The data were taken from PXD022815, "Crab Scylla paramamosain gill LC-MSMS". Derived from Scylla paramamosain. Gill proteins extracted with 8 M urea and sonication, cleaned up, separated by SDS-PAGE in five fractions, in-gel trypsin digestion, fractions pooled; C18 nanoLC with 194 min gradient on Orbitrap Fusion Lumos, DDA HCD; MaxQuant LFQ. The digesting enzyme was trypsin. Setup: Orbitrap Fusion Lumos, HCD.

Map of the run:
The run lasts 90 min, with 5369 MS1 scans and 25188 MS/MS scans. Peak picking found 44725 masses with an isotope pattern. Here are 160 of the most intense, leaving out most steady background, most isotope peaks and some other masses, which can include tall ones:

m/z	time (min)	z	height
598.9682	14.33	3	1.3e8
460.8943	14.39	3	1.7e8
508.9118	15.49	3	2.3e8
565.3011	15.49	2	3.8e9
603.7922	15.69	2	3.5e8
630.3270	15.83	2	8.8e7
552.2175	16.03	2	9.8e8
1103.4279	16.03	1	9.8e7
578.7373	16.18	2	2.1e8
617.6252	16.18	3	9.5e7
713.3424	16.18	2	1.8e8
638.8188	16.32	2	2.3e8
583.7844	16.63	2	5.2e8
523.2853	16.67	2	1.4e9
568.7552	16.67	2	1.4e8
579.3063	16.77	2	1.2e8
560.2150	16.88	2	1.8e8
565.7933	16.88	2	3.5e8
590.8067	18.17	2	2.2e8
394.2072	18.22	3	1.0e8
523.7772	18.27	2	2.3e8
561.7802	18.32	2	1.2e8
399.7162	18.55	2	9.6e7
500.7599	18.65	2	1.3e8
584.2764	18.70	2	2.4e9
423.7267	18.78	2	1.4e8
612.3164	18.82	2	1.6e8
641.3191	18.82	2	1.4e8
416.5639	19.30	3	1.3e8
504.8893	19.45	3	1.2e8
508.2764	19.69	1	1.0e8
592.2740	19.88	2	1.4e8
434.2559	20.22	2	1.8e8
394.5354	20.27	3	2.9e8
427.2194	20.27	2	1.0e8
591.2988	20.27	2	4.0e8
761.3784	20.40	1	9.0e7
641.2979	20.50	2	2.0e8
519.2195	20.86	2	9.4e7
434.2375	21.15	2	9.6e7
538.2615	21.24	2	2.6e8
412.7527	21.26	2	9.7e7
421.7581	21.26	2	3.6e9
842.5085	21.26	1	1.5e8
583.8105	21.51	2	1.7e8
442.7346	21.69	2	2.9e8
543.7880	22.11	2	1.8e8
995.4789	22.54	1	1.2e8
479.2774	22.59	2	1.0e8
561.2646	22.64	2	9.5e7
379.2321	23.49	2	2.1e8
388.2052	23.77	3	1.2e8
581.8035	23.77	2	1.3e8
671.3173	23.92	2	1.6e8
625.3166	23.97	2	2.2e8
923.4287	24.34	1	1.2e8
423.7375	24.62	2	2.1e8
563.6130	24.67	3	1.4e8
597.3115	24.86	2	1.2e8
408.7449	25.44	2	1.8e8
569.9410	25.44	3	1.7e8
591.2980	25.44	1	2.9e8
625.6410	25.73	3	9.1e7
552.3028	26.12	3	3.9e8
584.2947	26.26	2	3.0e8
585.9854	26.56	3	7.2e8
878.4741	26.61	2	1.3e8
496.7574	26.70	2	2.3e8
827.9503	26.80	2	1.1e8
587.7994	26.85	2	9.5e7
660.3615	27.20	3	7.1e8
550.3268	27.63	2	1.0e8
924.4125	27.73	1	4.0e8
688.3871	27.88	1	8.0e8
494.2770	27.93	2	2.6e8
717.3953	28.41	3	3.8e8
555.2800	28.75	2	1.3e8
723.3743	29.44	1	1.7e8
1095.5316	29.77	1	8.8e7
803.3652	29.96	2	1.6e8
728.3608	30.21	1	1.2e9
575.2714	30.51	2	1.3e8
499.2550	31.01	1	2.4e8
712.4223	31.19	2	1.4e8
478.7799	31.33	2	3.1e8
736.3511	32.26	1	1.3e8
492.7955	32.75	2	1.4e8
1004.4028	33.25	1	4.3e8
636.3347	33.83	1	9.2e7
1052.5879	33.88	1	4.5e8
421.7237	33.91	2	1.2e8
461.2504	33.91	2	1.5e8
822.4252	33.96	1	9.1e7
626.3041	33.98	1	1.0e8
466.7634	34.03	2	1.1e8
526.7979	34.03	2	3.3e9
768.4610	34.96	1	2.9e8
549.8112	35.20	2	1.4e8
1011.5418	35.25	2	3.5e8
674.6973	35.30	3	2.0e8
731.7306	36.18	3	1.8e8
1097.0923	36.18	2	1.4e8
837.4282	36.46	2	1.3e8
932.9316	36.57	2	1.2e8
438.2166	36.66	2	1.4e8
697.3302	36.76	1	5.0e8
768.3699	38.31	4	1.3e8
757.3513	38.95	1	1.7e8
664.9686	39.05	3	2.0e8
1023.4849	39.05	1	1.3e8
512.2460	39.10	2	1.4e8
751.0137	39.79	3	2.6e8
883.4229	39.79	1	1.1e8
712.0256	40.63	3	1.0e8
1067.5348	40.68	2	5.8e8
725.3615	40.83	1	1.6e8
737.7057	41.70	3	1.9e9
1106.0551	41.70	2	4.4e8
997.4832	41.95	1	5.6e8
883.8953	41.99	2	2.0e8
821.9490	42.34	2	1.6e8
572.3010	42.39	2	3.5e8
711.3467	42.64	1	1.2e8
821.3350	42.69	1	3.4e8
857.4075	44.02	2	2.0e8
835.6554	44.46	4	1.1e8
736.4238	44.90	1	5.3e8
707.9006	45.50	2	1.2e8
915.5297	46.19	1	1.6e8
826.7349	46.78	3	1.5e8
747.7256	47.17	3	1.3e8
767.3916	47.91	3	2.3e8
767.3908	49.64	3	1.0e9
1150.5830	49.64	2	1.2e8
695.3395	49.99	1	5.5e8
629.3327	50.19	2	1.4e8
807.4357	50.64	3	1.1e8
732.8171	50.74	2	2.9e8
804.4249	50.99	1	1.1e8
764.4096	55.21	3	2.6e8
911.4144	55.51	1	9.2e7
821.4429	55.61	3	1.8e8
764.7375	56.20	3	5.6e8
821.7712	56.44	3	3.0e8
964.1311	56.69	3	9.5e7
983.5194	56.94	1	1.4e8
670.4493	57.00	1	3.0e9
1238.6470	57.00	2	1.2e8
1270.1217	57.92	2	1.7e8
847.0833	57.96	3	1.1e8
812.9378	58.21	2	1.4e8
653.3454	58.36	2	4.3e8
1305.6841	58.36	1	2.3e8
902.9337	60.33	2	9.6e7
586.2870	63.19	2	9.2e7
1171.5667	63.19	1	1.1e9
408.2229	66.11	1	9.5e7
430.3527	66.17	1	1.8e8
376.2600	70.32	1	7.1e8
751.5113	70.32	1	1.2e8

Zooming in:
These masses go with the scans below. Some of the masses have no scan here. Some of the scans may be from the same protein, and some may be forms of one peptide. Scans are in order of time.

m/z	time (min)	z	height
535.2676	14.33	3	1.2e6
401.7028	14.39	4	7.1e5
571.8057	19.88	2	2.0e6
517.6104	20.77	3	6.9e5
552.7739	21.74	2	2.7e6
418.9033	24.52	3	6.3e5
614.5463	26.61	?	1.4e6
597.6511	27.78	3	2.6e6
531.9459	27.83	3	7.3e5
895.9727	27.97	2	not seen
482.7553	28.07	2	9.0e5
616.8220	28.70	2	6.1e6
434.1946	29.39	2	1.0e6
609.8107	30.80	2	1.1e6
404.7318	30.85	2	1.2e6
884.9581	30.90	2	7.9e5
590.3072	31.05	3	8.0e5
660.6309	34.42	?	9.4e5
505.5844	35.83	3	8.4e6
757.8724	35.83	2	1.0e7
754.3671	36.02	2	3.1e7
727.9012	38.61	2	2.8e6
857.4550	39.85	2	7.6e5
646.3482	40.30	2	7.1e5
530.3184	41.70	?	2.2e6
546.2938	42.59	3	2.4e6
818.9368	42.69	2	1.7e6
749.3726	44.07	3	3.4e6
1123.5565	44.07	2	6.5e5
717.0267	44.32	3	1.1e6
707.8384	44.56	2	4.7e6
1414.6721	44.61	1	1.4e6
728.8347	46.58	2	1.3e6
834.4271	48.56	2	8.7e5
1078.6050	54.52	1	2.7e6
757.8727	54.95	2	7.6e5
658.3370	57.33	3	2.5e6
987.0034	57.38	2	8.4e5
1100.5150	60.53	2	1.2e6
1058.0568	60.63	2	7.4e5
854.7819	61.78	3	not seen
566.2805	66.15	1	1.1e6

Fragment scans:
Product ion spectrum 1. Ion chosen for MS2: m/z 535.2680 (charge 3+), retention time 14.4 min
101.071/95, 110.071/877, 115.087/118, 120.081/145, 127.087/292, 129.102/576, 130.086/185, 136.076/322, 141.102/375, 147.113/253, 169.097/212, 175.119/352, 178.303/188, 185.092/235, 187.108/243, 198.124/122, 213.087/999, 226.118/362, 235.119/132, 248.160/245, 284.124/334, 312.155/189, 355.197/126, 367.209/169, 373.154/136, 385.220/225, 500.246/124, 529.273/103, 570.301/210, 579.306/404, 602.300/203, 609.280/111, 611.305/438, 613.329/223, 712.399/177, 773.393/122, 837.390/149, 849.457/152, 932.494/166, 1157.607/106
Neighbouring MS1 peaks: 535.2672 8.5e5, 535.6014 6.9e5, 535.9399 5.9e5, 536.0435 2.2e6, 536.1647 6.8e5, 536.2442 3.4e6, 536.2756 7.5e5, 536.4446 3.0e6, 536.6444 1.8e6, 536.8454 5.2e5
ID: APDVPQM[Oxidation]HVIDHTK (secure, 99%)
Source protein: Uncharacterized protein (O3P69_000074, A0AAW0UU91)
Annotated peaks:
y1 +K 147.11
y2 +T 248.16
y3 +H 385.22
y4 +D 500.25
y5 +I 613.33
y6 +V 712.40
y7 +H 849.46
y10++ +PQM[Oxidation] 611.31
b2 +AP 169.10
b3 +D 284.12
y1-H2O 129.10
y1-NH3 130.09
y3-H2O 367.21
y8-CH4SO 932.49
y10-CH4SO 1157.61
y10-CH4SO++ 579.31
y10-H2O++ 602.30
a2 141.10
int(PD-CO) 185.09
int(PQ-CO) 198.12
int(PD) 213.09
int(PQ) 226.12
int(PDV) 312.16
int(PQM[Oxidation]) 373.15
int(PQM[Oxidation]HV) 609.28
Imm-Q 101.07
Imm-H 110.07

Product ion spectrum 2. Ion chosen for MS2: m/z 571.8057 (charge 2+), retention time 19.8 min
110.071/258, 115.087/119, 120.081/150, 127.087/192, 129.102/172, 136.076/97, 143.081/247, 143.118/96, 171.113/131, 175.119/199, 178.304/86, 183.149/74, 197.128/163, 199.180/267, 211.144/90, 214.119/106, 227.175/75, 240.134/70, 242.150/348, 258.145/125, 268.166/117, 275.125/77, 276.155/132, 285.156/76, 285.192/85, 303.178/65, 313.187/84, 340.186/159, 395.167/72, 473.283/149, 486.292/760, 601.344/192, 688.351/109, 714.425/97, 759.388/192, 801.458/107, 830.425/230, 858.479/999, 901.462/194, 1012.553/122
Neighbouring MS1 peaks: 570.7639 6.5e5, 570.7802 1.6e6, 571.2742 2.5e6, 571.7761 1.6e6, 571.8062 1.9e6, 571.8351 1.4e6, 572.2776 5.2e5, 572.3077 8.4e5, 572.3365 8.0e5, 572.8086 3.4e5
ID: AAVAAASDPLEK (secure, 99%)
Source protein: EF-hand domain-containing protein (O3P69_014047, A0AAW0SU72)
Annotated peaks:
y2 +EK 276.16
y4 +PL 486.29
y6 +SD 688.35
y7 +A 759.39
y8 +A 830.43
y9 +A 901.46
b2 +AA 143.08
b3 +V 242.15
b4 +A 313.19
y1-H2O 129.10
y2-H2O 258.15
a2 115.09
a4 285.19
int(AAA) 214.12
int(PLE) 340.19

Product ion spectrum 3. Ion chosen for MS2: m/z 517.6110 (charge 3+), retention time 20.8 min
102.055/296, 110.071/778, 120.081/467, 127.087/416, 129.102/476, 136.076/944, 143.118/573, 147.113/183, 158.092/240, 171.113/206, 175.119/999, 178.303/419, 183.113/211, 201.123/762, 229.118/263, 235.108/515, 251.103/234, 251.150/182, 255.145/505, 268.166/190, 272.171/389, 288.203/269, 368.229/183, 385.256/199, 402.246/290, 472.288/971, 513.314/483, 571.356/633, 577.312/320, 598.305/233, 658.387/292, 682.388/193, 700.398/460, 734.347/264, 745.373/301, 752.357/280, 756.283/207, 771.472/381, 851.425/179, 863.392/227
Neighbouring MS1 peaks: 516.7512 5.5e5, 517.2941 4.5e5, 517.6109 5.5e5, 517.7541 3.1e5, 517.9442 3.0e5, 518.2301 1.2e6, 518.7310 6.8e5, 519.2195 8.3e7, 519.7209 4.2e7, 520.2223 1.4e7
ID: KLHEDEVEVSLPR (secure, 99%)
Source protein: Serpin domain-containing protein (O3P69_015334, A0AAW0T4Z8)
Annotated peaks:
y1 +R 175.12
y2 +P 272.17
y3 +L 385.26
y4 +S 472.29
y5 +V 571.36
y6 +E 700.40
b6 752.36
b7 +V 851.43
y1-NH3 158.09
y2-NH3 255.15
y3-NH3 368.23
y6-H2O 682.39
b6-H2O 734.35
int(SL-H2O) 183.11
int(SL) 201.12
int(EV) 229.12
int(LH) 251.15
Imm-E 102.06
Imm-H 110.07

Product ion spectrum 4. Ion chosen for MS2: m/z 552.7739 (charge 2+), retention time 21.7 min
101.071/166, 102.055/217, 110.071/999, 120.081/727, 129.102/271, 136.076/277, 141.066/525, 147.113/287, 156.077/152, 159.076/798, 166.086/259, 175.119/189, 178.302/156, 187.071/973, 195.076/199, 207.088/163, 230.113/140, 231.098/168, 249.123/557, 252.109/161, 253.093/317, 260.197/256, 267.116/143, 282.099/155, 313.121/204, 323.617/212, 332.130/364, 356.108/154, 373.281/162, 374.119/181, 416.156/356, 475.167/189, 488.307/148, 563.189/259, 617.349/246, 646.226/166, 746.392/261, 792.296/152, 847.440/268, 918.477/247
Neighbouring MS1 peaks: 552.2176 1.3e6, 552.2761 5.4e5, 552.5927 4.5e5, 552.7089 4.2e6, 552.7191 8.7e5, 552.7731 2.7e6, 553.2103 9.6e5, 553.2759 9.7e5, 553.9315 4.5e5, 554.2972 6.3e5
ID: GEATEEDLLK (secure, 99%)
Source protein: EF-hand domain-containing protein (O3P69_014047, A0AAW0SU72)
Annotated peaks:
y1 +K 147.11
y2 +L 260.20
y3 +L 373.28
y4 +D 488.31
y5 +E 617.35
y6 +E 746.39
y7 +T 847.44
y8 +A 918.48
b2 +GE 187.07
y1-H2O 129.10
a2 159.08
a3 230.11
int(EED-H2O) 356.11
int(EED) 374.12
int(TEED) 475.17
Imm-E 102.06

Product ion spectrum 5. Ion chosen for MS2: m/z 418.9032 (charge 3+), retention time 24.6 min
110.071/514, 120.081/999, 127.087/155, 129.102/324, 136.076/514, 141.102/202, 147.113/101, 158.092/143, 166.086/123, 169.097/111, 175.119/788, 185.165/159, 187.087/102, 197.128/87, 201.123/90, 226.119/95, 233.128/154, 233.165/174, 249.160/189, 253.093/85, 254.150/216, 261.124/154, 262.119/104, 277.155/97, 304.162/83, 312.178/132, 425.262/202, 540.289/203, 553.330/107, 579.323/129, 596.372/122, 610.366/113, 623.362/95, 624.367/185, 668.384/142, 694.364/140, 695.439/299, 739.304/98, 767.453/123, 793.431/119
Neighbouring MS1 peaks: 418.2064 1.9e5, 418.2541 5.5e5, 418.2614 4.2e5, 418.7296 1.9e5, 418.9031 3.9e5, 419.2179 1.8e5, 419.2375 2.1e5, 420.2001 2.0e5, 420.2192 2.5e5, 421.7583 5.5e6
ID: unknown

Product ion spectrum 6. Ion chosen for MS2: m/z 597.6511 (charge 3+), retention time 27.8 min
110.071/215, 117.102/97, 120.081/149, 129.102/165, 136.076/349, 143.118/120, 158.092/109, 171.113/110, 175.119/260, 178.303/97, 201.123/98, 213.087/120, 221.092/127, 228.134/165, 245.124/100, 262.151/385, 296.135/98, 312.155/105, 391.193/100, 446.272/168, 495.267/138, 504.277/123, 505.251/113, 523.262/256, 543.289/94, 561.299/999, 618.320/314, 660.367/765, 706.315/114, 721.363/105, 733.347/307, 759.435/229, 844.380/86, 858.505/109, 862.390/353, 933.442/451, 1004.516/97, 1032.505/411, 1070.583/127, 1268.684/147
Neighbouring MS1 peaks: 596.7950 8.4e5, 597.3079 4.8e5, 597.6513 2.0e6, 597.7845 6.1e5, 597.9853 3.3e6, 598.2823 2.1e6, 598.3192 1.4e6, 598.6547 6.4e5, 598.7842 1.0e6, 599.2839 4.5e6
ID: VQASHPTPDVVVGLESR (secure, 99%)
Source protein: Adenine phosphoribosyltransferase (O3P69_006811, A0AAW0U1Y5)
Annotated peaks:
y1 +R 175.12
y2 +S 262.15
y3 +E 391.19
y4 +L 504.28
y5 +G 561.30
y6 +V 660.37
y7 +V 759.44
y8 +V 858.51
y10 +PD 1070.58
y12 +PT 1268.68
b2 +VQ 228.13
b5 +ASH 523.26
b7 +PT 721.36
b9 +PD 933.44
b10 +V 1032.51
y1-NH3 158.09
y2-NH3 245.12
y5-H2O 543.29
b5-H2O 505.25
a5 495.27
a10 1004.52
int(GL-CO) 143.12
int(GL) 171.11
int(PD) 213.09
int(ASH) 296.14
int(PDV) 312.16
Imm-H 110.07

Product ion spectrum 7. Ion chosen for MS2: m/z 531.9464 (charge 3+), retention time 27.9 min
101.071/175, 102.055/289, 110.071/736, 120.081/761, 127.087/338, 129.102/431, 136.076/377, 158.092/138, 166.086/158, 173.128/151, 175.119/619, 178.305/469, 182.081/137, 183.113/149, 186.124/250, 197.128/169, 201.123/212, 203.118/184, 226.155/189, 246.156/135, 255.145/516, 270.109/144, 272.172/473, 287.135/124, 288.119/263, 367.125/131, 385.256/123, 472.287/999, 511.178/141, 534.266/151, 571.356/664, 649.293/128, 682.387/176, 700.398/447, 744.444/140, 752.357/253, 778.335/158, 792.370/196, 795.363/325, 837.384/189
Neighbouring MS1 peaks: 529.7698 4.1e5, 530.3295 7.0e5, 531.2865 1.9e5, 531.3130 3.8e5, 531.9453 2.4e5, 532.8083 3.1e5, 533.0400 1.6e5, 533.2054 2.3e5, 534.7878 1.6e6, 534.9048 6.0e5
Relative to scan 3, the neutral mass is about 43.01 Da heavier. The peaks in common include scan 3's y1, y2, y3, y4, y5 and y6. Shifted by that mass: scan 3's b6 to 795.36.
ID: K[Carbamyl]LHEDEVEVSLPR (favoured, 65%) or [Carbamyl]-KLHEDEVEVSLPR (outside chance, 20%) or other (outside chance, 15%)
Localization is not certain.
Source protein: Serpin domain-containing protein (O3P69_015334, A0AAW0T4Z8), if the peptide is right
Annotated peaks (top candidate):
y1 +R 175.12
y2 +P 272.17
y3 +L 385.26
y4 +S 472.29
y5 +V 571.36
y6 +E 700.40
b6 795.36
y1-NH3 158.09
y2-NH3 255.15
y6-H2O 682.39
b3-NH3++ 203.12
b4-NH3 534.27
b5-NH3 649.29
b6-NH3 778.34
int(SL-CO) 173.13
int(SL-H2O) 183.11
int(SL) 201.12
int(HEDE) 511.18
Imm-E 102.06
Imm-H 110.07

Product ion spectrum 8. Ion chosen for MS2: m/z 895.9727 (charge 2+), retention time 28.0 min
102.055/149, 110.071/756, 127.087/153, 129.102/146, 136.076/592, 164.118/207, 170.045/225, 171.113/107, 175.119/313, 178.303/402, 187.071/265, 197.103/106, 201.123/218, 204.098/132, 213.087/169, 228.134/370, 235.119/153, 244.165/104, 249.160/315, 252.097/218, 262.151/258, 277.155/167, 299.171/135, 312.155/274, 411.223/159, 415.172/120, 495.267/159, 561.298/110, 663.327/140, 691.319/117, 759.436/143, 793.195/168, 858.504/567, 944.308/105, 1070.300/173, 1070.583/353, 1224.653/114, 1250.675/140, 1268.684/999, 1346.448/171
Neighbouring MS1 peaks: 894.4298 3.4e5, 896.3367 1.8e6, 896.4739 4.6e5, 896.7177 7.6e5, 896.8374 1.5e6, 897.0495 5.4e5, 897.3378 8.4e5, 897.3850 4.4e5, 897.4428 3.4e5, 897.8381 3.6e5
Same neutral mass as scan 6, in a different charge state and at about the same time. The peaks in common include that scan's b2, y1, y2, y5, y7, y8, y10 and y12.
ID: VQASHPTPDVVVGLESR (secure, 99%)
Source protein: Adenine phosphoribosyltransferase (O3P69_006811, A0AAW0U1Y5)
Annotated peaks:
y1 +R 175.12
y2 +S 262.15
y5 +GLE 561.30
y7 +VV 759.44
y8 +V 858.50
y10 +PD 1070.58
y12 +PT 1268.68
b2 +VQ 228.13
b3 +A 299.17
y12-H2O 1250.68
int(GL) 171.11
int(PD) 213.09
int(HP) 235.12
int(PDV) 312.16
int(PDVV) 411.22
Imm-E 102.06
Imm-H 110.07

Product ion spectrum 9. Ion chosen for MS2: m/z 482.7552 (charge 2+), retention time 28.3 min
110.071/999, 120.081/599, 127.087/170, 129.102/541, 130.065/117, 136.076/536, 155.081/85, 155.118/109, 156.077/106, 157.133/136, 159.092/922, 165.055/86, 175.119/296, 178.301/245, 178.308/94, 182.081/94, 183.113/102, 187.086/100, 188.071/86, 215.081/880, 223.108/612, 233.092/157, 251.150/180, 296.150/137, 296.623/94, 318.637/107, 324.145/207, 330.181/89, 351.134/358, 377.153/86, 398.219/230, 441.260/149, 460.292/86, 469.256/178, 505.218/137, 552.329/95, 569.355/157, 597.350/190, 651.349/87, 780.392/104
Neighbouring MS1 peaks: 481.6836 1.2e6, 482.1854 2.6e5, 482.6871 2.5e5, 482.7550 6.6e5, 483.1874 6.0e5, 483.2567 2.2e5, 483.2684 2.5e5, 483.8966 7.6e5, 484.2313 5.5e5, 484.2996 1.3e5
ID: KAFLHWY (probable, 85%) or other (outside chance, 15%)
Source protein: Tubulin beta chain (O3P69_006980, A0AAW0V3A9)
Annotated peaks:
y1 +Y 182.08
y3 +HW 505.22
b4 460.29
b5 +H 597.35
b2-NH3 183.11
b3-NH3 330.18
a5 569.36
int(FLH) 398.22
int(AFLH) 469.26
Imm-H 110.07
Imm-F 120.08
Imm-Y 136.08
Imm-W 159.09

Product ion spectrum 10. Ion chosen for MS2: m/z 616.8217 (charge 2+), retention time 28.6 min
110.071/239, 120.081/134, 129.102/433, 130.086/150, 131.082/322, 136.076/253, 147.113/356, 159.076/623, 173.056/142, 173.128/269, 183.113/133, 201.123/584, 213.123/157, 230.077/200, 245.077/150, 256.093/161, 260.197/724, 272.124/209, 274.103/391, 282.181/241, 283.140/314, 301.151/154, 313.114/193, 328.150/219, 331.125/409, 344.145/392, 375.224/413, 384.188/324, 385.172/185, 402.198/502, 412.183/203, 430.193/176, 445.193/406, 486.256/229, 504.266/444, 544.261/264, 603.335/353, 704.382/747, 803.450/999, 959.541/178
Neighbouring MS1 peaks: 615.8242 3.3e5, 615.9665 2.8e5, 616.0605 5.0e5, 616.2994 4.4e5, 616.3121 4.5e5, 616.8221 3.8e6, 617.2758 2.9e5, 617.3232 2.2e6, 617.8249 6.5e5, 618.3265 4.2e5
ID: TGDGVVTVEDLK (secure, 99%)
Source protein: EF-hand domain-containing protein (O3P69_014047, A0AAW0SU72)
Annotated peaks:
y1 +K 147.11
y2 +L 260.20
y3 +D 375.22
y4 +E 504.27
y5 +V 603.34
y6 +T 704.38
y7 +V 803.45
y9 +GV 959.54
b2 +TG 159.08
b3 +D 274.10
b4 +G 331.13
b5 +V 430.19
y1-H2O 129.10
y1-NH3 130.09
y4-H2O 486.26
b3-H2O 256.09
b4-H2O 313.11
b5-H2O 412.18
a2 131.08
a5 402.20
int(GD) 173.06
int(VT-CO) 173.13
int(VT-H2O) 183.11
int(VT) 201.12
int(GDG) 230.08
int(ED) 245.08
int(DGV) 272.12
int(VED) 344.15
int(TVED) 445.19

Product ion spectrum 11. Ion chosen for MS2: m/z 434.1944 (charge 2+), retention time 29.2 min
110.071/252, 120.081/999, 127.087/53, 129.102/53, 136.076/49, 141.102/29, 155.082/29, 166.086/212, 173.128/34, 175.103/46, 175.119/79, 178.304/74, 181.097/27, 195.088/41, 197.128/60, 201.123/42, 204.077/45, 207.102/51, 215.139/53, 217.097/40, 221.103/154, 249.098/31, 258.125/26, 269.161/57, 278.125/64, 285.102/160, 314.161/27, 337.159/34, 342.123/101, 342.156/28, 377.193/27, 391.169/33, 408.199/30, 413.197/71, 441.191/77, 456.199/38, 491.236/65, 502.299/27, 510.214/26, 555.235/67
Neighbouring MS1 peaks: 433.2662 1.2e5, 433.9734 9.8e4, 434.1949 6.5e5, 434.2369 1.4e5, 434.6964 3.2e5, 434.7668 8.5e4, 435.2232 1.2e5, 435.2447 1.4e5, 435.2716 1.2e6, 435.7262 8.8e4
ID: M[Oxidation]HGVNFF (secure, 98%)
Source protein: Globin domain-containing protein (O3P69_006934, A0AAW0U1K1)
Annotated peaks:
y1 +F 166.09
b2 +M[Oxidation]H 285.10
b3 +G 342.12
b4 +V 441.19
b5 +N 555.24
b2-CH4SO 221.10
b3-CH4SO 278.13
b4-CH4SO 377.19
b5-CH4SO 491.24
a4 413.20
int(HG) 195.09
int(HGVN) 408.20
Imm-H 110.07
Imm-F 120.08

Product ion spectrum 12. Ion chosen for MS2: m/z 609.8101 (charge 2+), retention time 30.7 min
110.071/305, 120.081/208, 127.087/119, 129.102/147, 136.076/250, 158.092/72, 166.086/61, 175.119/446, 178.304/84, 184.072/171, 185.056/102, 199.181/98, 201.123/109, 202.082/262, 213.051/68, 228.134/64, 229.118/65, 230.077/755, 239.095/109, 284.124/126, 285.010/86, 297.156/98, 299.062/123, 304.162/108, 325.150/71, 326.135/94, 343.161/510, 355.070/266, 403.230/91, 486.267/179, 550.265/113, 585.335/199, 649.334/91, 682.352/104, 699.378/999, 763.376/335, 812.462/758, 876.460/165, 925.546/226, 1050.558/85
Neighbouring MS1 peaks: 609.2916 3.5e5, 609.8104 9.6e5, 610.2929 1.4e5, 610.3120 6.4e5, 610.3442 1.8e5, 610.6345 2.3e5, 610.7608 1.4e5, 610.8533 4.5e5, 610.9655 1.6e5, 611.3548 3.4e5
ID: NDLINVM[Oxidation]VER (secure, 99%)
Source protein: Adenine phosphoribosyltransferase (O3P69_006811, A0AAW0U1Y5)
Annotated peaks:
y1 +R 175.12
y2 +E 304.16
y3 +V 403.23
y4 +M[Oxidation] 550.27
y5 +V 649.33
y6 +N 763.38
y7 +I 876.46
b2 +ND 230.08
b3 +L 343.16
y1-NH3 158.09
y5-CH4SO 585.34
y6-CH4SO 699.38
y7-CH4SO 812.46
y8-CH4SO 925.55
y8-H2O++ 486.27
b2-NH3 213.05
b3-H2O 325.15
b3-NH3 326.14
a2 202.08
int(DL-CO) 201.12
int(IN) 228.13
int(DL) 229.12

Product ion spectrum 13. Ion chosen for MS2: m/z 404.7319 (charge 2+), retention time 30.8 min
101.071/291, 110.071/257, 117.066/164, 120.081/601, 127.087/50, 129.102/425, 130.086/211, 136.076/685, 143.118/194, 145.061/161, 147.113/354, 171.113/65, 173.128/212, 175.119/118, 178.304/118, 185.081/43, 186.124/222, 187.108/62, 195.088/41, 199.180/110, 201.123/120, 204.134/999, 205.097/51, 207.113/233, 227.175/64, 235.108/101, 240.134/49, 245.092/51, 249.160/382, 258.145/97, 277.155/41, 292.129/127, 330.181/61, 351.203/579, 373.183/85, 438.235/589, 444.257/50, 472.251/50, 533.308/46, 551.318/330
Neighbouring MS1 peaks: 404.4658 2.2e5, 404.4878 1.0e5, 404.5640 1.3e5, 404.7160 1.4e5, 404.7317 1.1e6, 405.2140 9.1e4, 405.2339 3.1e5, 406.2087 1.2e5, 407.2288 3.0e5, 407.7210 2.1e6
ID: SGILSFGK (secure, 99%)
Source protein: EF-hand domain-containing protein (O3P69_014047, A0AAW0SU72)
Annotated peaks:
y1 +K 147.11
y2 +G 204.13
y3 +F 351.20
y4 +S 438.24
y5 +L 551.32
b2 +SG 145.06
b3 +I 258.15
y1-H2O 129.10
y1-NH3 130.09
y2-H2O 186.12
y2-NH3 187.11
y5-H2O 533.31
b3-H2O 240.13
a2 117.07
int(GI-CO) 143.12
int(GI) 171.11
int(LS-CO) 173.13
int(IL-CO) 199.18
int(LS) 201.12
int(FG) 205.10
int(SF-CO) 207.11
int(IL) 227.18
int(SF) 235.11
int(SFG) 292.13
Imm-F 120.08

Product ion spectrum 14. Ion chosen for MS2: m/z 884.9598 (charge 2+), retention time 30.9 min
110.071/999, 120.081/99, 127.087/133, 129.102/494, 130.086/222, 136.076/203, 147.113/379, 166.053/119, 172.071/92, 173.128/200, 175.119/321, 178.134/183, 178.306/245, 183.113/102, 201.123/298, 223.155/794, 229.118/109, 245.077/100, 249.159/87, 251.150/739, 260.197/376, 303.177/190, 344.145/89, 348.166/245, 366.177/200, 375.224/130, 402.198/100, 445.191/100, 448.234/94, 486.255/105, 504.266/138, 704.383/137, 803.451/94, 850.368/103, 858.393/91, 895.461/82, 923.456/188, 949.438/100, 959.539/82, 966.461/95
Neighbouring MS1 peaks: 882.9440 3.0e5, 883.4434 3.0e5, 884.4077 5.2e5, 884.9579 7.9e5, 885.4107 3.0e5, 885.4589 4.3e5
Compared with scan 10, the neutral mass is about 536.28 Da heavier. Shared peaks include that scan's y1, y2, y3, y4, y6, y7 and y9. Moved by the same mass: that scan's b5 to 966.46 (b9 here).
ID: HLDK[Carbamyl]TGDGVVTVEDLK (probable, 90%)
Source protein: EF-hand domain-containing protein (O3P69_014047, A0AAW0SU72)
Annotated peaks:
y1 +K 147.11
y2 +L 260.20
y3 +D 375.22
y4 +E 504.27
y6 +TV 704.38
y7 +V 803.45
y9 +GV 959.54
b2 +HL 251.15
b3 +D 366.18
b9 966.46
y1-H2O 129.10
y1-NH3 130.09
y4-H2O 486.26
b3-H2O 348.17
b8-NH3 850.37
b9-NH3 949.44
a2 223.16
int(VT-CO) 173.13
int(VT-H2O) 183.11
int(VT) 201.12
int(LD) 229.12
int(ED) 245.08
int(VED) 344.15
int(TVED) 445.19
Imm-H 110.07

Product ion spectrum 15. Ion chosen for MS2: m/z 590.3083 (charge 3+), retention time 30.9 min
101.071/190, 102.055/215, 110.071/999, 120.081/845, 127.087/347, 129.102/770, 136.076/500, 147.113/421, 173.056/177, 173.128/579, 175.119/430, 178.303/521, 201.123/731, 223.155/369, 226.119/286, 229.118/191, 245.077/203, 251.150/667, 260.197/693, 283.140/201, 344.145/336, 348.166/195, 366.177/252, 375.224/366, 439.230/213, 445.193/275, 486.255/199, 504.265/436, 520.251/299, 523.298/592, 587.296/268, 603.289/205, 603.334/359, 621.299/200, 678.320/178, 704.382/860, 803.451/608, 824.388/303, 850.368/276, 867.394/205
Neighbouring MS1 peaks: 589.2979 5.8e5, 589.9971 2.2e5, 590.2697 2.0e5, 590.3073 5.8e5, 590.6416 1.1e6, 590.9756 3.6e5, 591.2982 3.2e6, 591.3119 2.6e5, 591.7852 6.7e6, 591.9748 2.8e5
Same neutral mass as scan 14, at another charge and at about the same time. Shared peaks include scan 14's b2, b3, y1, y2, y3, y4, y6 and y7.
ID: HLDK[Carbamyl]TGDGVVTVEDLK (probable, 90%)
Source protein: EF-hand domain-containing protein (O3P69_014047, A0AAW0SU72)
Annotated peaks:
y1 +K 147.11
y2 +L 260.20
y3 +D 375.22
y4 +E 504.27
y5 +V 603.33
y6 +T 704.38
y7 +V 803.45
b2 +HL 251.15
b3 +D 366.18
b8 867.39
y1-H2O 129.10
y4-H2O 486.26
b3-H2O 348.17
b4-NH3 520.25
b5-NH3 621.30
b6-NH3 678.32
b8-NH3 850.37
a2 223.16
int(GD) 173.06
int(VT-CO) 173.13
int(VT) 201.12
int(LD) 229.12
int(ED) 245.08
int(VED) 344.15
int(TVED) 445.19
Imm-E 102.06
Imm-H 110.07

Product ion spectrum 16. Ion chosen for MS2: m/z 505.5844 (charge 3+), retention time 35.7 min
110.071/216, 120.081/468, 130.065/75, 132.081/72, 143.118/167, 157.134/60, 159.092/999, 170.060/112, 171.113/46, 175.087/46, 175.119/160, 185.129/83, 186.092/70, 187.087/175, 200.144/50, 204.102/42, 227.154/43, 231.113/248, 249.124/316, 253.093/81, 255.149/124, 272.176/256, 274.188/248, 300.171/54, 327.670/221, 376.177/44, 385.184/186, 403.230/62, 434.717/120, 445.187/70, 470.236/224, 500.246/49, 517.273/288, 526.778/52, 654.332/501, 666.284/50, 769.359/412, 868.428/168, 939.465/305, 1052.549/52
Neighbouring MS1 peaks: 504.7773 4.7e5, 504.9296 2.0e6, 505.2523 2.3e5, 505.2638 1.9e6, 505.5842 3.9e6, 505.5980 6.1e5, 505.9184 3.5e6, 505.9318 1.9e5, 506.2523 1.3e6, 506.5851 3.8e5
ID: EFWIAVDHNEVR (secure, 99%)
Source protein: Farnesoic acid O-methyl transferase domain-containing protein (O3P69_006793, A0AAW0U204)
Annotated peaks:
y1 +R 175.12
y2 +V 274.19
y3 +E 403.23
y4 +N 517.27
y5 +H 654.33
y5++ 327.67
y6 +D 769.36
y6++ 385.18
y7 +V 868.43
y7++ 434.72
y8 +A 939.47
y8++ 470.24
y9 +I 1052.55
y9++ 526.78
y4-NH3 500.25
y6-H2O++ 376.18
b3-H2O 445.19
a2 249.12
int(AV-CO) 143.12
int(IA-CO) 157.13
int(AV) 171.11
int(IA) 185.13
int(DH) 253.09
int(WI-CO) 272.18
int(WI) 300.17
Imm-H 110.07
Imm-F 120.08
Imm-W 159.09

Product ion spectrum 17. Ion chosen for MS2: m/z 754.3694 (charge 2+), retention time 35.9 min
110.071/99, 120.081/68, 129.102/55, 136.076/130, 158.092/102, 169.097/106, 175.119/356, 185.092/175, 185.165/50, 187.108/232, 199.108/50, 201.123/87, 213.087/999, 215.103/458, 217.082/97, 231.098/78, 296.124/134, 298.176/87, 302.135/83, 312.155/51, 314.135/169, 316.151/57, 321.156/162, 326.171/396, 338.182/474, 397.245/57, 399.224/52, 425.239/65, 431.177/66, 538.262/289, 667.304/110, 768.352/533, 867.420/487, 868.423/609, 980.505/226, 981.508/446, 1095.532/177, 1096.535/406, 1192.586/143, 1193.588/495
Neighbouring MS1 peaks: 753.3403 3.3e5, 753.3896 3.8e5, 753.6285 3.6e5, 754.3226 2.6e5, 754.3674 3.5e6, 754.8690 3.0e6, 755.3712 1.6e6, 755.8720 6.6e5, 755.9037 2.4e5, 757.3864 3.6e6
ID: VDTPDIVTEAEYR (secure, 99%)
Source protein: Farnesoic acid O-methyl transferase domain-containing protein (O3P69_006793, A0AAW0U204)
Annotated peaks:
y1 +R 175.12
y2 +Y 338.18
y4 +AE 538.26
y5 +E 667.30
y6 +T 768.35
y7 +V 867.42
y8 +I 980.51
y9 +D 1095.53
y10 +P 1192.59
b2 +VD 215.10
b3 +T 316.15
y1-NH3 158.09
y2-NH3 321.16
a2 187.11
int(PD-CO) 185.09
int(TP) 199.11
int(VT) 201.12
int(PD) 213.09
int(DT) 217.08
int(TE) 231.10
int(DTP-H2O) 296.12
int(TEA) 302.14
int(DTP) 314.14
int(PDI) 326.17
int(PDIV) 425.24
int(TEAE) 431.18
Imm-Y 136.08

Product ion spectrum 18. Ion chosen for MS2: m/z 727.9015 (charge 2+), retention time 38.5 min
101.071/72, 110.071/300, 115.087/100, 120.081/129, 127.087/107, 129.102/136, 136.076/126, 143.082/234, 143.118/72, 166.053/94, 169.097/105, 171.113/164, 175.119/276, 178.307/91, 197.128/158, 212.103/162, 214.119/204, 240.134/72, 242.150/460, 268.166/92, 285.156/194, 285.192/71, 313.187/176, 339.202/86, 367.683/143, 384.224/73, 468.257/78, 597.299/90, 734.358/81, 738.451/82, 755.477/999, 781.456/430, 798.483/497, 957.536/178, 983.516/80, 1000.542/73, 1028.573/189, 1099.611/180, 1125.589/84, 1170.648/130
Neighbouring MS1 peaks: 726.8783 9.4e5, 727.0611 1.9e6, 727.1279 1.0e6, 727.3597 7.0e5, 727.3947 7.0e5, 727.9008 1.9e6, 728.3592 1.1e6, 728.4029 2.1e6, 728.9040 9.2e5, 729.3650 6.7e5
ID: AAVAAASDPLEK[Carbamyl]LR (outside chance, 20%) or [Carbamyl]-AAVAAASDPLEKLR (outside chance, 5%) or other (favoured, 75%)
Localization is not certain.
Source protein: EF-hand domain-containing protein (O3P69_014047, A0AAW0SU72), if the peptide is right
Annotated peaks (top candidate):
y1 +R 175.12
y6 798.48
y8 +SD 1000.54
b2 +AA 143.08
b3 +V 242.15
b4 +A 313.19
b5 +A 384.22
y6-NH3 781.46
y8-NH3 983.52
y10-NH3 1125.59
a2 115.09
a4 285.19
int(AAA) 214.12

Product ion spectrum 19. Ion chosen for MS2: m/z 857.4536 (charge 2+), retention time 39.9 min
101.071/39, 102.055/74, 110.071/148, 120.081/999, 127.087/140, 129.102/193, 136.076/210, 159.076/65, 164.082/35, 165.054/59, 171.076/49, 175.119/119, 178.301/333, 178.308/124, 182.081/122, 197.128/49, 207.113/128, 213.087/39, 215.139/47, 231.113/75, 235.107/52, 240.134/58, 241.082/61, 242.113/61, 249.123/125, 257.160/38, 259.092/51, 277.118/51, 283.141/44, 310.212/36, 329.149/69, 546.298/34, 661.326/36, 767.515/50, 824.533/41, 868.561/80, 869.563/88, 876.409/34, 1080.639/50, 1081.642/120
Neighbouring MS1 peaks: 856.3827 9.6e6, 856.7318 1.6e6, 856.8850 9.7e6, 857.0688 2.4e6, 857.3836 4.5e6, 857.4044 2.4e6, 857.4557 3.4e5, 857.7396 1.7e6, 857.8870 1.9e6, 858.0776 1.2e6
ID: TGTSADTPDTPVIVAIR (probable, 90%)
Source protein: Delta-aminolevulinic acid dehydratase (O3P69_009014, A0AAW0TQU1)
Annotated peaks:
y1 +R 175.12
y7 767.52
y8 +T 868.56
y10 +PD 1080.64
b2 +TG 159.08
b3-H2O 242.11
b4-H2O 329.15
y8 13C 869.56

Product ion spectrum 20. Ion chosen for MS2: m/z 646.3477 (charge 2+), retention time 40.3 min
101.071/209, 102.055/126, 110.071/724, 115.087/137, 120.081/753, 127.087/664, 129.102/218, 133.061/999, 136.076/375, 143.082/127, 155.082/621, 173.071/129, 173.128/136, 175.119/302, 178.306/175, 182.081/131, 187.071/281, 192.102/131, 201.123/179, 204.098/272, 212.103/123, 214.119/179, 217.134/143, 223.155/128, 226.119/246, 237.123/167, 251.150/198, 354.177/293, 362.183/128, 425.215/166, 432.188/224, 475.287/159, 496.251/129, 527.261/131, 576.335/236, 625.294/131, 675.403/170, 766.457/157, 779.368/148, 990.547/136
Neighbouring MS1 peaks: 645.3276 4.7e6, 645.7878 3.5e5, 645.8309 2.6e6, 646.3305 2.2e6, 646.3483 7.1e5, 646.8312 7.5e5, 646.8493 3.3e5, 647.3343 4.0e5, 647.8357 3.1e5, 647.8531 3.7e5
ID: GPFTDVVTSQLK (probable, 90%)
Source protein: MSP domain-containing protein (O3P69_018626, A0AAW0T2V0)
Annotated peaks:
y4 475.29
y5 +T 576.34
y6 +V 675.40
y9 +TDV 990.55
b2 +GP 155.08
y1-H2O 129.10
a2 127.09
Imm-Q 101.07
Imm-F 120.08

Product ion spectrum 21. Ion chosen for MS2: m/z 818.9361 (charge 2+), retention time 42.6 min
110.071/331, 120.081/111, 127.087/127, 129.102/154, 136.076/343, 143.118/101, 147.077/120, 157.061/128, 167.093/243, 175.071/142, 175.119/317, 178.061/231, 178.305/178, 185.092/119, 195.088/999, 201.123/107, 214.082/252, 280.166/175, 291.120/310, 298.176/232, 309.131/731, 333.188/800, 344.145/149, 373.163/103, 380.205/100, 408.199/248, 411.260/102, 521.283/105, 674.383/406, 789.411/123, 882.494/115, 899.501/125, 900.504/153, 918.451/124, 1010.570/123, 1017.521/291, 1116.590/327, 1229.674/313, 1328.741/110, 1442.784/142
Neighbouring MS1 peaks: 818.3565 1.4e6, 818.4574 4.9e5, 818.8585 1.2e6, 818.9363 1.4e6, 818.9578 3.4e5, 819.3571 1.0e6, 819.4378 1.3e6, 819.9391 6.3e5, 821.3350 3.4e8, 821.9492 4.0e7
ID: GHNVLVVEDIIDTGR (secure, 99%)
Source protein: Hypoxanthine phosphoribosyltransferase (O3P69_014240, A0AAW0TB21)
Annotated peaks:
y1 +R 175.12
y3 +TG 333.19
y6 +IID 674.38
y7 +D 789.41
y8 +E 918.45
y9 +V 1017.52
y10 +V 1116.59
y11 +L 1229.67
y12 +V 1328.74
y13 +N 1442.78
b2 +GH 195.09
b3 +N 309.13
b4 +V 408.20
b5 +L 521.28
b3-H2O 291.12
a2 167.09
a4 380.21
int(VED) 344.15
Imm-H 110.07

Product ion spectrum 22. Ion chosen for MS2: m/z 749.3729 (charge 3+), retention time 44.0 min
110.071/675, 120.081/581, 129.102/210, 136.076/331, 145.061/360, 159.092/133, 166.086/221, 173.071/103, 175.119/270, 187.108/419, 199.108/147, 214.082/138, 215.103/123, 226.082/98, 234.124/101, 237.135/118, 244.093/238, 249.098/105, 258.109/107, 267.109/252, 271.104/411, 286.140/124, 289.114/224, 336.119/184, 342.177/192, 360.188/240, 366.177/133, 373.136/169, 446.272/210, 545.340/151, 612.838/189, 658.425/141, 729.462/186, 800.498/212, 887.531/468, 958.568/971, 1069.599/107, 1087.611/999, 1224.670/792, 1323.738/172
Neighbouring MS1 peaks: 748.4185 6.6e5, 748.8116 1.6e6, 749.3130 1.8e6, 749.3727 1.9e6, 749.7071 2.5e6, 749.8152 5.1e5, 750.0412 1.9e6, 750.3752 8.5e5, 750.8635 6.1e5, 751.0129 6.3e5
ID: SGSGVYDGAEVHEASAALVGLTR (secure, 99%)
Source protein: Uncharacterized protein (O3P69_000074, A0AAW0UU91)
Annotated peaks:
y1 +R 175.12
y4 +GLT 446.27
y5 +V 545.34
y6 +L 658.43
y7 +A 729.46
y8 +A 800.50
y9 +S 887.53
y10 +A 958.57
y11 +E 1087.61
y12 +H 1224.67
y12++ 612.84
y13 +V 1323.74
b2 +SG 145.06
b4 +SG 289.11
y11-H2O 1069.60
b3-H2O 214.08
b4-H2O 271.10
int(VH) 237.14
int(DGA) 244.09
int(HE-H2O) 249.10
int(GAE) 258.11
int(HE) 267.11
int(YDG) 336.12
int(EVH) 366.18
int(DGAE) 373.14
Imm-H 110.07
Imm-Y 136.08

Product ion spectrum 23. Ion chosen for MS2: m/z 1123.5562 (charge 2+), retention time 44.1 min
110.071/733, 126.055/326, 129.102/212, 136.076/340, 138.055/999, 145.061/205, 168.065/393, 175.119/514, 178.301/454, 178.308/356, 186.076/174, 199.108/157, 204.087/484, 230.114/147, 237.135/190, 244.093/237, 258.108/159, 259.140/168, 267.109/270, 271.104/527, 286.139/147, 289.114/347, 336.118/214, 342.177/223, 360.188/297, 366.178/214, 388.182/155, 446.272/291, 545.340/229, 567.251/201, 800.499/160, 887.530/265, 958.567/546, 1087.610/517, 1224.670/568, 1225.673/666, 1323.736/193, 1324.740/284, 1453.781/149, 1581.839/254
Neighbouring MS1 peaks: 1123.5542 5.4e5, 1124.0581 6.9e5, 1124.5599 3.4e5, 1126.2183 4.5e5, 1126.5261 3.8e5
Same neutral mass as scan 22, in a different charge state and at about the same time. Shared peaks include that scan's y4, y5, y8, y9, y10, y11, y12 and y13.
ID: SGSGVYDGAEVHEASAALVGLTR (secure, 99%)
Source protein: Uncharacterized protein (O3P69_000074, A0AAW0UU91)
Annotated peaks:
y1 +R 175.12
y4 +GLT 446.27
y5 +V 545.34
y8 +AAL 800.50
y9 +S 887.53
y10 +A 958.57
y11 +E 1087.61
y12 +H 1224.67
y13 +V 1323.74
b2 +SG 145.06
b4 +SG 289.11
b5 +V 388.18
y2-NH3 259.14
b4-H2O 271.10
a5 360.19
int(ASA) 230.11
int(VH) 237.14
int(DGA) 244.09
int(GAE) 258.11
int(HE) 267.11
int(YDG) 336.12
int(EVH) 366.18
Imm-H 110.07
Imm-Y 136.08
y12 13C 1225.67
y13 13C 1324.74

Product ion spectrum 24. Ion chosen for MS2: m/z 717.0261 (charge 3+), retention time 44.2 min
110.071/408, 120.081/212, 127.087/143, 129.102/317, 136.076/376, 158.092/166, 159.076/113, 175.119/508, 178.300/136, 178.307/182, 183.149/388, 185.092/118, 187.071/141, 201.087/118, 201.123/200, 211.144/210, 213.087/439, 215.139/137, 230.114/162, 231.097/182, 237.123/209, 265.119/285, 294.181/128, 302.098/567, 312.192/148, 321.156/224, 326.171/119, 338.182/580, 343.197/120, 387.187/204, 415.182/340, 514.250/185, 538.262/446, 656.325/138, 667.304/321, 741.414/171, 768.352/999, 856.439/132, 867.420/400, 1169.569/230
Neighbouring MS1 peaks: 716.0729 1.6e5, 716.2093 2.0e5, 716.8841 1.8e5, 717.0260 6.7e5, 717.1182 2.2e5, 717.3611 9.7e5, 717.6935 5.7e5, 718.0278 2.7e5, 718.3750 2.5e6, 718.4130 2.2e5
Compared with scan 17, the neutral mass is about 641.33 Da heavier. The peaks in common include scan 17's y1, y2, y4, y5, y6 and y7. Shifted by that mass: scan 17's b2 to 856.44 (b8 here).
ID: ADDLVKVDTPDIVTEAEYR (secure, 99%)
Source protein: Farnesoic acid O-methyl transferase domain-containing protein (O3P69_006793, A0AAW0U204)
Annotated peaks:
y1 +R 175.12
y2 +Y 338.18
y4 +AE 538.26
y5 +E 667.30
y6 +T 768.35
y7 +V 867.42
b2 +AD 187.07
b3 +D 302.10
b4 +L 415.18
b5 +V 514.25
b7 +KV 741.41
b8 +D 856.44
b11 +TPD 1169.57
y1-NH3 158.09
y2-NH3 321.16
a2 159.08
a4 387.19
int(PD-CO) 185.09
int(EA) 201.09
int(VT) 201.12
int(PD) 213.09
int(TE) 231.10
int(PDI) 326.17
int(KVD) 343.20
Imm-Y 136.08

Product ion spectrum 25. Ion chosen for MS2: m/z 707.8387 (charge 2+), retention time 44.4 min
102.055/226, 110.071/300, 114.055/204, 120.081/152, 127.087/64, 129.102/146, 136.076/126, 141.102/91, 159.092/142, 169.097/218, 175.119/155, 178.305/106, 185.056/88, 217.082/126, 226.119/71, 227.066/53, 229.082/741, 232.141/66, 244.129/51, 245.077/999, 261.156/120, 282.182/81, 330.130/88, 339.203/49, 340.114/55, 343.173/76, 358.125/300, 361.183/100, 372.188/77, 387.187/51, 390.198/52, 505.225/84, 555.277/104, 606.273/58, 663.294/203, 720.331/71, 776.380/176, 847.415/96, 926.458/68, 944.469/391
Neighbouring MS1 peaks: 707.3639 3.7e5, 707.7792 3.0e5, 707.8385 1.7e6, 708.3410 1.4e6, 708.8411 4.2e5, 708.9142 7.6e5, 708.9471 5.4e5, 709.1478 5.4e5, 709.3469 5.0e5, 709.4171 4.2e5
ID: [Acetyl]-ADEIPALGTDENK (secure, 99%)
Source protein: Farnesoic acid O-methyl transferase domain-containing protein (O3P69_006793, A0AAW0U204)
Annotated peaks:
y2 +NK 261.16
y3 +E 390.20
y4 +D 505.23
y5 +T 606.27
y6 +G 663.29
y7 +L 776.38
y8 +A 847.42
y9 +P 944.47
b1 +[Acetyl]-A 114.06
b2 +D 229.08
b3 +E 358.13
y1-H2O 129.10
y2-NH3 244.13
y3-H2O 372.19
y9-H2O 926.46
b3-H2O 340.11
a3 330.13
int(PA-CO) 141.10
int(PA) 169.10
int(TD) 217.08
int(DE-H2O) 227.07
int(DE) 245.08
int(IPA) 282.18
int(PALG) 339.20
int(LGTD) 387.19
int(PALGTD) 555.28
Imm-E 102.06

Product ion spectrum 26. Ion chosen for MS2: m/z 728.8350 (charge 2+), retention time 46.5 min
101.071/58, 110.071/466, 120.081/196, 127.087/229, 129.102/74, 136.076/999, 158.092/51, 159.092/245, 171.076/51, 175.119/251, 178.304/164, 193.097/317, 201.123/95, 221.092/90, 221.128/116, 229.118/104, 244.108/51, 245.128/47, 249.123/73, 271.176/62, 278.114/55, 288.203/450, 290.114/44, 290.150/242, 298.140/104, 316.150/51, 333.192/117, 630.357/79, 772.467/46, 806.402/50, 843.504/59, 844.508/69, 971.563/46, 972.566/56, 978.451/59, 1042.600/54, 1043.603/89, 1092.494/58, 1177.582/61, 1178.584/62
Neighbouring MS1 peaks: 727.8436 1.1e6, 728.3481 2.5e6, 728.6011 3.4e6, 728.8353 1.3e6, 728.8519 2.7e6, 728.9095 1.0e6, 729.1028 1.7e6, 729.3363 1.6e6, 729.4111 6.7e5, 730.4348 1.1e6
ID: GYSTGWGATGWWK (outside chance, 30%) or other (favoured, 70%)
Source protein: Farnesoic acid O-methyl transferase domain-containing protein (O3P69_006793, A0AAW0U204), if the peptide is right
Annotated peaks:
y2 +WK 333.19
b2 +GY 221.09
y1-H2O 129.10
b3-H2O 290.11
a2 193.10
Imm-Y 136.08
Imm-W 159.09

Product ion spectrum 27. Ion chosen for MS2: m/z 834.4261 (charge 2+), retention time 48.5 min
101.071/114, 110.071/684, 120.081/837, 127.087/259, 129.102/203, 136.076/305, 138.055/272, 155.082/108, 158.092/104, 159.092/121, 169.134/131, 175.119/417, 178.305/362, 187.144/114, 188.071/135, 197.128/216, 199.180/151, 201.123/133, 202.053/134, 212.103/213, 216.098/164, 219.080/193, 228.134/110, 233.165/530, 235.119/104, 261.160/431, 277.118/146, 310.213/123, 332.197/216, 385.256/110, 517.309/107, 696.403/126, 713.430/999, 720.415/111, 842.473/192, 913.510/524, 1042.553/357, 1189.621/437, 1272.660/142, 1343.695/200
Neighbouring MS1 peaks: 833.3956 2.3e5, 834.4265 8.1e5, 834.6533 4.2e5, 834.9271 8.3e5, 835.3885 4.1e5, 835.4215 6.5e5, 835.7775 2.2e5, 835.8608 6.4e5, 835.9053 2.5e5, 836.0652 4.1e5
ID: FLAM[Oxidation]FEAEPVLQTR (secure, 99%)
Source protein: Globin domain-containing protein (O3P69_006934, A0AAW0U1K1)
Annotated peaks:
y1 +R 175.12
y4 +LQT 517.31
y6 +PV 713.43
y7 +E 842.47
y8 +A 913.51
y9 +E 1042.55
y10 +F 1189.62
b2 +FL 261.16
b3 +A 332.20
y1-NH3 158.09
y6-NH3 696.40
y11-CH4SO 1272.66
y12-CH4SO 1343.70
a2 233.17
int(PV-CO) 169.13
int(PV) 197.13
int(AM[Oxidation]) 219.08
int(FE) 277.12
int(PVL) 310.21
Imm-Q 101.07
Imm-F 120.08

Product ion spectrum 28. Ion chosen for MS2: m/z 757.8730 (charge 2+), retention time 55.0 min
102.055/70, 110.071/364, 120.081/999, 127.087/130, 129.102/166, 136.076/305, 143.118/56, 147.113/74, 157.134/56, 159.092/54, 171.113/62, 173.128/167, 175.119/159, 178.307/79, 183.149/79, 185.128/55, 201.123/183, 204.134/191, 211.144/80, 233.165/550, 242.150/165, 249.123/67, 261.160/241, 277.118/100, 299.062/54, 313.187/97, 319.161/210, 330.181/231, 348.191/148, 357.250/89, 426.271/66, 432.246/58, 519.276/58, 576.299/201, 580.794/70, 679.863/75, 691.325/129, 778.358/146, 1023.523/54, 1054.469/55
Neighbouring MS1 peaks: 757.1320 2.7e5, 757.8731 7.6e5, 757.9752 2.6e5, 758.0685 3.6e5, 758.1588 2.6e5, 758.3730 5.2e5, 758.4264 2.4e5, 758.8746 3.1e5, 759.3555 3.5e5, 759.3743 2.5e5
ID: FLSLFESN[Deamidated]GSIDGK (secure, 99%)
Source protein: EF-hand domain-containing protein (O3P69_014047, A0AAW0SU72)
Annotated peaks:
y1 +K 147.11
y2 +G 204.13
y3 +D 319.16
y4 +I 432.25
y5 +S 519.28
y6 +G 576.30
y7 +N[Deamidated] 691.33
y8 +S 778.36
y10 +FE 1054.47
b2 +FL 261.16
b3 +S 348.19
y1-H2O 129.10
b3-H2O 330.18
a2 233.17
int(LS-CO) 173.13
int(LS) 201.12
int(FE-CO) 249.12
int(FE) 277.12
Imm-E 102.06
Imm-F 120.08

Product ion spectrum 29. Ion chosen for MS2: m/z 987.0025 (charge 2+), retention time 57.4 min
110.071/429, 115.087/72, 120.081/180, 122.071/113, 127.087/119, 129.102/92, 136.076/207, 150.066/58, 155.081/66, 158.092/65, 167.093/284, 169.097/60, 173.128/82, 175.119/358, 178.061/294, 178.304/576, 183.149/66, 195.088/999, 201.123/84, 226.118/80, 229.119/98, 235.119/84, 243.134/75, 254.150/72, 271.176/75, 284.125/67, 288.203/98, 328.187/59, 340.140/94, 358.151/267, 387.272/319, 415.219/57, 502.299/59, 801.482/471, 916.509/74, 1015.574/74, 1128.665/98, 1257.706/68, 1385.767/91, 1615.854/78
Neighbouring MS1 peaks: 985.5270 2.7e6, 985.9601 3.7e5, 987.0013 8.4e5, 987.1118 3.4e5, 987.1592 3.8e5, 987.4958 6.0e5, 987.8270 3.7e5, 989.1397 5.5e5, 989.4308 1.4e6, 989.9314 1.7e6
ID: GHYTEGAELVDSVLDVIR (secure, 99%)
Source protein: Tubulin beta chain (O3P69_006980, A0AAW0V3A9)
Annotated peaks:
y1 +R 175.12
y2 +I 288.20
y3 +V 387.27
y4 +D 502.30
y7 +SVL 801.48
y8 +D 916.51
y9 +V 1015.57
y10 +L 1128.67
y11 +E 1257.71
y13 +GA 1385.77
y15 +TE 1615.85
b2 +GH 195.09
b3 +Y 358.15
y1-NH3 158.09
y2-NH3 271.18
b3-H2O 340.14
a2 167.09
int(LD-CO) 201.12
int(LD) 229.12
int(EL) 243.13
int(LVD) 328.19
int(LVDS) 415.22
Imm-H 110.07
Imm-Y 136.08

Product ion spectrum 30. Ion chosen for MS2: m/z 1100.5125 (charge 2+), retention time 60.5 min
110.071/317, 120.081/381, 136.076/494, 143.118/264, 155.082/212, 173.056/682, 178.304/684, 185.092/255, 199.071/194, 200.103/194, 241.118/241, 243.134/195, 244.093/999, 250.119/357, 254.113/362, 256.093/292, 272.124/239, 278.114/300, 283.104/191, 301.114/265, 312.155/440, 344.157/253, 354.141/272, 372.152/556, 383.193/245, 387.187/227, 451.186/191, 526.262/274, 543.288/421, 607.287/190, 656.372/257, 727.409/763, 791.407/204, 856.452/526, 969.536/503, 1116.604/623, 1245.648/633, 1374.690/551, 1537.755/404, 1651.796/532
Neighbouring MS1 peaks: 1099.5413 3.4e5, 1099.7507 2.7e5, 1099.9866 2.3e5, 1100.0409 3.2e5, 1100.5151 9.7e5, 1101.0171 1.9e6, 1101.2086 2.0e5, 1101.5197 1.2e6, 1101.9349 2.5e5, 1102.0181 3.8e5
ID: DGAAGINYEEFLEALRPSM[Oxidation]T (probable, 90%)
Source protein: EF-hand domain-containing protein (O3P69_014047, A0AAW0SU72)
Annotated peaks:
y4 451.19
y5 +R 607.29
y7 +AL 791.41
b2 +DG 173.06
b3 +A 244.09
b5 +AG 372.15
y4-CH4SO 387.19
y5-CH4SO 543.29
y6-CH4SO 656.37
y7-CH4SO 727.41
y8-CH4SO 856.45
y9-CH4SO 969.54
y10-CH4SO 1116.60
y11-CH4SO 1245.65
y12-CH4SO 1374.69
y13-CH4SO 1537.76
y14-CH4SO 1651.80
b5-H2O 354.14
a5 344.16
int(GAA) 200.10
Imm-F 120.08
Imm-Y 136.08

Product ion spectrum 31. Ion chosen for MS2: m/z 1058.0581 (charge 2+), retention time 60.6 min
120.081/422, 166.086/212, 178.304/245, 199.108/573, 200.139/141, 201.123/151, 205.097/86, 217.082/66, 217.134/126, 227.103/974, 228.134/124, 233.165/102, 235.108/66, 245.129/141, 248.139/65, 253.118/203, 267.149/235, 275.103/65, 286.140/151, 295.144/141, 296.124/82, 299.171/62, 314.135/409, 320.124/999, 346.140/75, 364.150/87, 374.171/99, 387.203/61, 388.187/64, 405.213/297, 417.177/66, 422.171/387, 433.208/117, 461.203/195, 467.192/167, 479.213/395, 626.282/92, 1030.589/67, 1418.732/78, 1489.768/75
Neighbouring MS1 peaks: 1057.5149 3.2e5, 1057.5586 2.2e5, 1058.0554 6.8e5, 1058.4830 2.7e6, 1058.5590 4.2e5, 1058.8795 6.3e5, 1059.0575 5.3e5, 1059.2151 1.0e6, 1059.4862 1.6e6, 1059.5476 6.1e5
ID: NIASQLAGGASDLAASLAELSR (uncertain, 60%) or EKINDLNSRISELNNSLR (outside chance, 5%) or other (outside chance, 35%)
The fragments do not clearly separate these candidates.
Source protein: Lipocalin/cytosolic fatty-acid binding domain-containing protein (O3P69_002449, A0AAW0UKF8), if the peptide is right
Annotated peaks (top candidate):
y10 1030.59
b2 +NI 228.13
b3 +A 299.17
y2-NH3 245.13
a2 200.14

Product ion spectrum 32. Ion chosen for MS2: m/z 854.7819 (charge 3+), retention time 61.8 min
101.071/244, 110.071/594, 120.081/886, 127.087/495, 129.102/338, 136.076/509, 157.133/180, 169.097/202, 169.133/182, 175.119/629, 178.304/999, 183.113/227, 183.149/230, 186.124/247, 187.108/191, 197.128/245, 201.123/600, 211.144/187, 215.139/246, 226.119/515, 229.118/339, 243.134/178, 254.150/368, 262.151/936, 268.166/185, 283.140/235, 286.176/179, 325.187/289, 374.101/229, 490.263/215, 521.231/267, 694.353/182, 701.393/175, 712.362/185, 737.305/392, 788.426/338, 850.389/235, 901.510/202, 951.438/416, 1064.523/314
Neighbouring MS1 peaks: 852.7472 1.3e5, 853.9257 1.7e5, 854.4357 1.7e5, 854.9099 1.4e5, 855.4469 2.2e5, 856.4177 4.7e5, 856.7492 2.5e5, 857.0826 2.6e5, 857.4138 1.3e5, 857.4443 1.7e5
ID: no confident match

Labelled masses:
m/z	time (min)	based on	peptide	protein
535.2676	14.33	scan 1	APDVPQM[Oxidation]HVIDHTK	Uncharacterized protein (A0AAW0UU91)
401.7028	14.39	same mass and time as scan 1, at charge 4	APDVPQM[Oxidation]HVIDHTK	Uncharacterized protein (A0AAW0UU91)
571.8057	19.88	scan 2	AAVAAASDPLEK	EF-hand domain-containing protein (A0AAW0SU72)
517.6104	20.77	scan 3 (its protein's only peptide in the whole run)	KLHEDEVEVSLPR	Serpin domain-containing protein (A0AAW0T4Z8) (rests on one peptide)
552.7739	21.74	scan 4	GEATEEDLLK	EF-hand domain-containing protein (A0AAW0SU72)
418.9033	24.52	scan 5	no label	-
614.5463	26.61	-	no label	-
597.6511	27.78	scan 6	VQASHPTPDVVVGLESR	Adenine phosphoribosyltransferase (A0AAW0U1Y5)
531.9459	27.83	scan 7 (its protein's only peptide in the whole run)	K[Carbamyl]LHEDEVEVSLPR (uncertain)	Serpin domain-containing protein (A0AAW0T4Z8), if the peptide is right (rests on one peptide)
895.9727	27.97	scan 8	VQASHPTPDVVVGLESR	Adenine phosphoribosyltransferase (A0AAW0U1Y5)
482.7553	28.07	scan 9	KAFLHWY	Tubulin beta chain (A0AAW0V3A9)
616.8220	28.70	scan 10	TGDGVVTVEDLK	EF-hand domain-containing protein (A0AAW0SU72)
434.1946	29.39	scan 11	M[Oxidation]HGVNFF	Globin domain-containing protein (A0AAW0U1K1)
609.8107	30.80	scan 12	NDLINVM[Oxidation]VER	Adenine phosphoribosyltransferase (A0AAW0U1Y5)
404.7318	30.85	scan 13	SGILSFGK	EF-hand domain-containing protein (A0AAW0SU72)
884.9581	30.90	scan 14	HLDK[Carbamyl]TGDGVVTVEDLK	EF-hand domain-containing protein (A0AAW0SU72)
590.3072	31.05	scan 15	HLDK[Carbamyl]TGDGVVTVEDLK	EF-hand domain-containing protein (A0AAW0SU72)
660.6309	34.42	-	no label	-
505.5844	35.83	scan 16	EFWIAVDHNEVR	Farnesoic acid O-methyl transferase domain-containing protein (A0AAW0U204)
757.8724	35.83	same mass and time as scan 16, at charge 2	EFWIAVDHNEVR	Farnesoic acid O-methyl transferase domain-containing protein (A0AAW0U204)
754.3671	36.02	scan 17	VDTPDIVTEAEYR	Farnesoic acid O-methyl transferase domain-containing protein (A0AAW0U204)
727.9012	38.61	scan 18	AAVAAASDPLEK[Carbamyl]LR (only a guess)	EF-hand domain-containing protein (A0AAW0SU72), if the peptide is right
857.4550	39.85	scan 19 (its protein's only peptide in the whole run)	TGTSADTPDTPVIVAIR	Delta-aminolevulinic acid dehydratase (A0AAW0TQU1) (rests on one peptide)
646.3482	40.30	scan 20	GPFTDVVTSQLK	MSP domain-containing protein (A0AAW0T2V0)
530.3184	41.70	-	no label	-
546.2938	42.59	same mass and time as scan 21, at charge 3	GHNVLVVEDIIDTGR	Hypoxanthine phosphoribosyltransferase (A0AAW0TB21)
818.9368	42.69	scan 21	GHNVLVVEDIIDTGR	Hypoxanthine phosphoribosyltransferase (A0AAW0TB21)
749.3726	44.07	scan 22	SGSGVYDGAEVHEASAALVGLTR	Uncharacterized protein (A0AAW0UU91)
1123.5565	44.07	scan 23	SGSGVYDGAEVHEASAALVGLTR	Uncharacterized protein (A0AAW0UU91)
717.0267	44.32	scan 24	ADDLVKVDTPDIVTEAEYR	Farnesoic acid O-methyl transferase domain-containing protein (A0AAW0U204)
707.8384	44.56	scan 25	[Acetyl]-ADEIPALGTDENK	Farnesoic acid O-methyl transferase domain-containing protein (A0AAW0U204)
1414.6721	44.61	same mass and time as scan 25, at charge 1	[Acetyl]-ADEIPALGTDENK	Farnesoic acid O-methyl transferase domain-containing protein (A0AAW0U204)
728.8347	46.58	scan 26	GYSTGWGATGWWK (only a guess)	Farnesoic acid O-methyl transferase domain-containing protein (A0AAW0U204), if the peptide is right
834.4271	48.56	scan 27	FLAM[Oxidation]FEAEPVLQTR	Globin domain-containing protein (A0AAW0U1K1)
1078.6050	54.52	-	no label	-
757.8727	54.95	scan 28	FLSLFESN[Deamidated]GSIDGK	EF-hand domain-containing protein (A0AAW0SU72)
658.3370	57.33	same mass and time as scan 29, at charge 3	GHYTEGAELVDSVLDVIR	Tubulin beta chain (A0AAW0V3A9)
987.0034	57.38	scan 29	GHYTEGAELVDSVLDVIR	Tubulin beta chain (A0AAW0V3A9)
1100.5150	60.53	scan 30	DGAAGINYEEFLEALRPSM[Oxidation]T	EF-hand domain-containing protein (A0AAW0SU72)
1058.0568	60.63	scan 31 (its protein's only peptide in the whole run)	NIASQLAGGASDLAASLAELSR (uncertain)	Lipocalin/cytosolic fatty-acid binding domain-containing protein (A0AAW0UKF8), if the peptide is right (rests on one peptide)
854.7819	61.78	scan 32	no label	-
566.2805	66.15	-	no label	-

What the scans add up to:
- Scans 1, 22 and 23: 2 peptides of Uncharacterized protein (O3P69_000074, A0AAW0UU91). These scans cover residues 33-55 and 64-77 of its 253 residues.
- Scans 2, 4, 10, 13, 14, 15, 28 and 30: 7 peptides of EF-hand domain-containing protein (O3P69_014047, A0AAW0SU72). These scans cover residues 52-63, 74-81, 125-144, 157-172, 186-195 and 197-210 of its 243 residues. Scan 18 may belong here too.
- Scans 6, 8 and 12: 2 peptides of Adenine phosphoribosyltransferase (O3P69_006811, A0AAW0U1Y5). These scans cover residues 66-92 of its 203 residues.
- Scans 9 and 29: 2 peptides of Tubulin beta chain (O3P69_006980, A0AAW0V3A9). These scans cover residues 109-126 and 397-403 of its 453 residues.
- Scans 11 and 27: 2 peptides of Globin domain-containing protein (O3P69_006934, A0AAW0U1K1). These scans cover residues 63-82 of its 189 residues.
- Scans 16, 17, 24 and 25: 4 peptides of Farnesoic acid O-methyl transferase domain-containing protein (O3P69_006793, A0AAW0U204). These scans cover residues 2-14 and 70-100 of its 280 residues. Scan 26 may belong here too.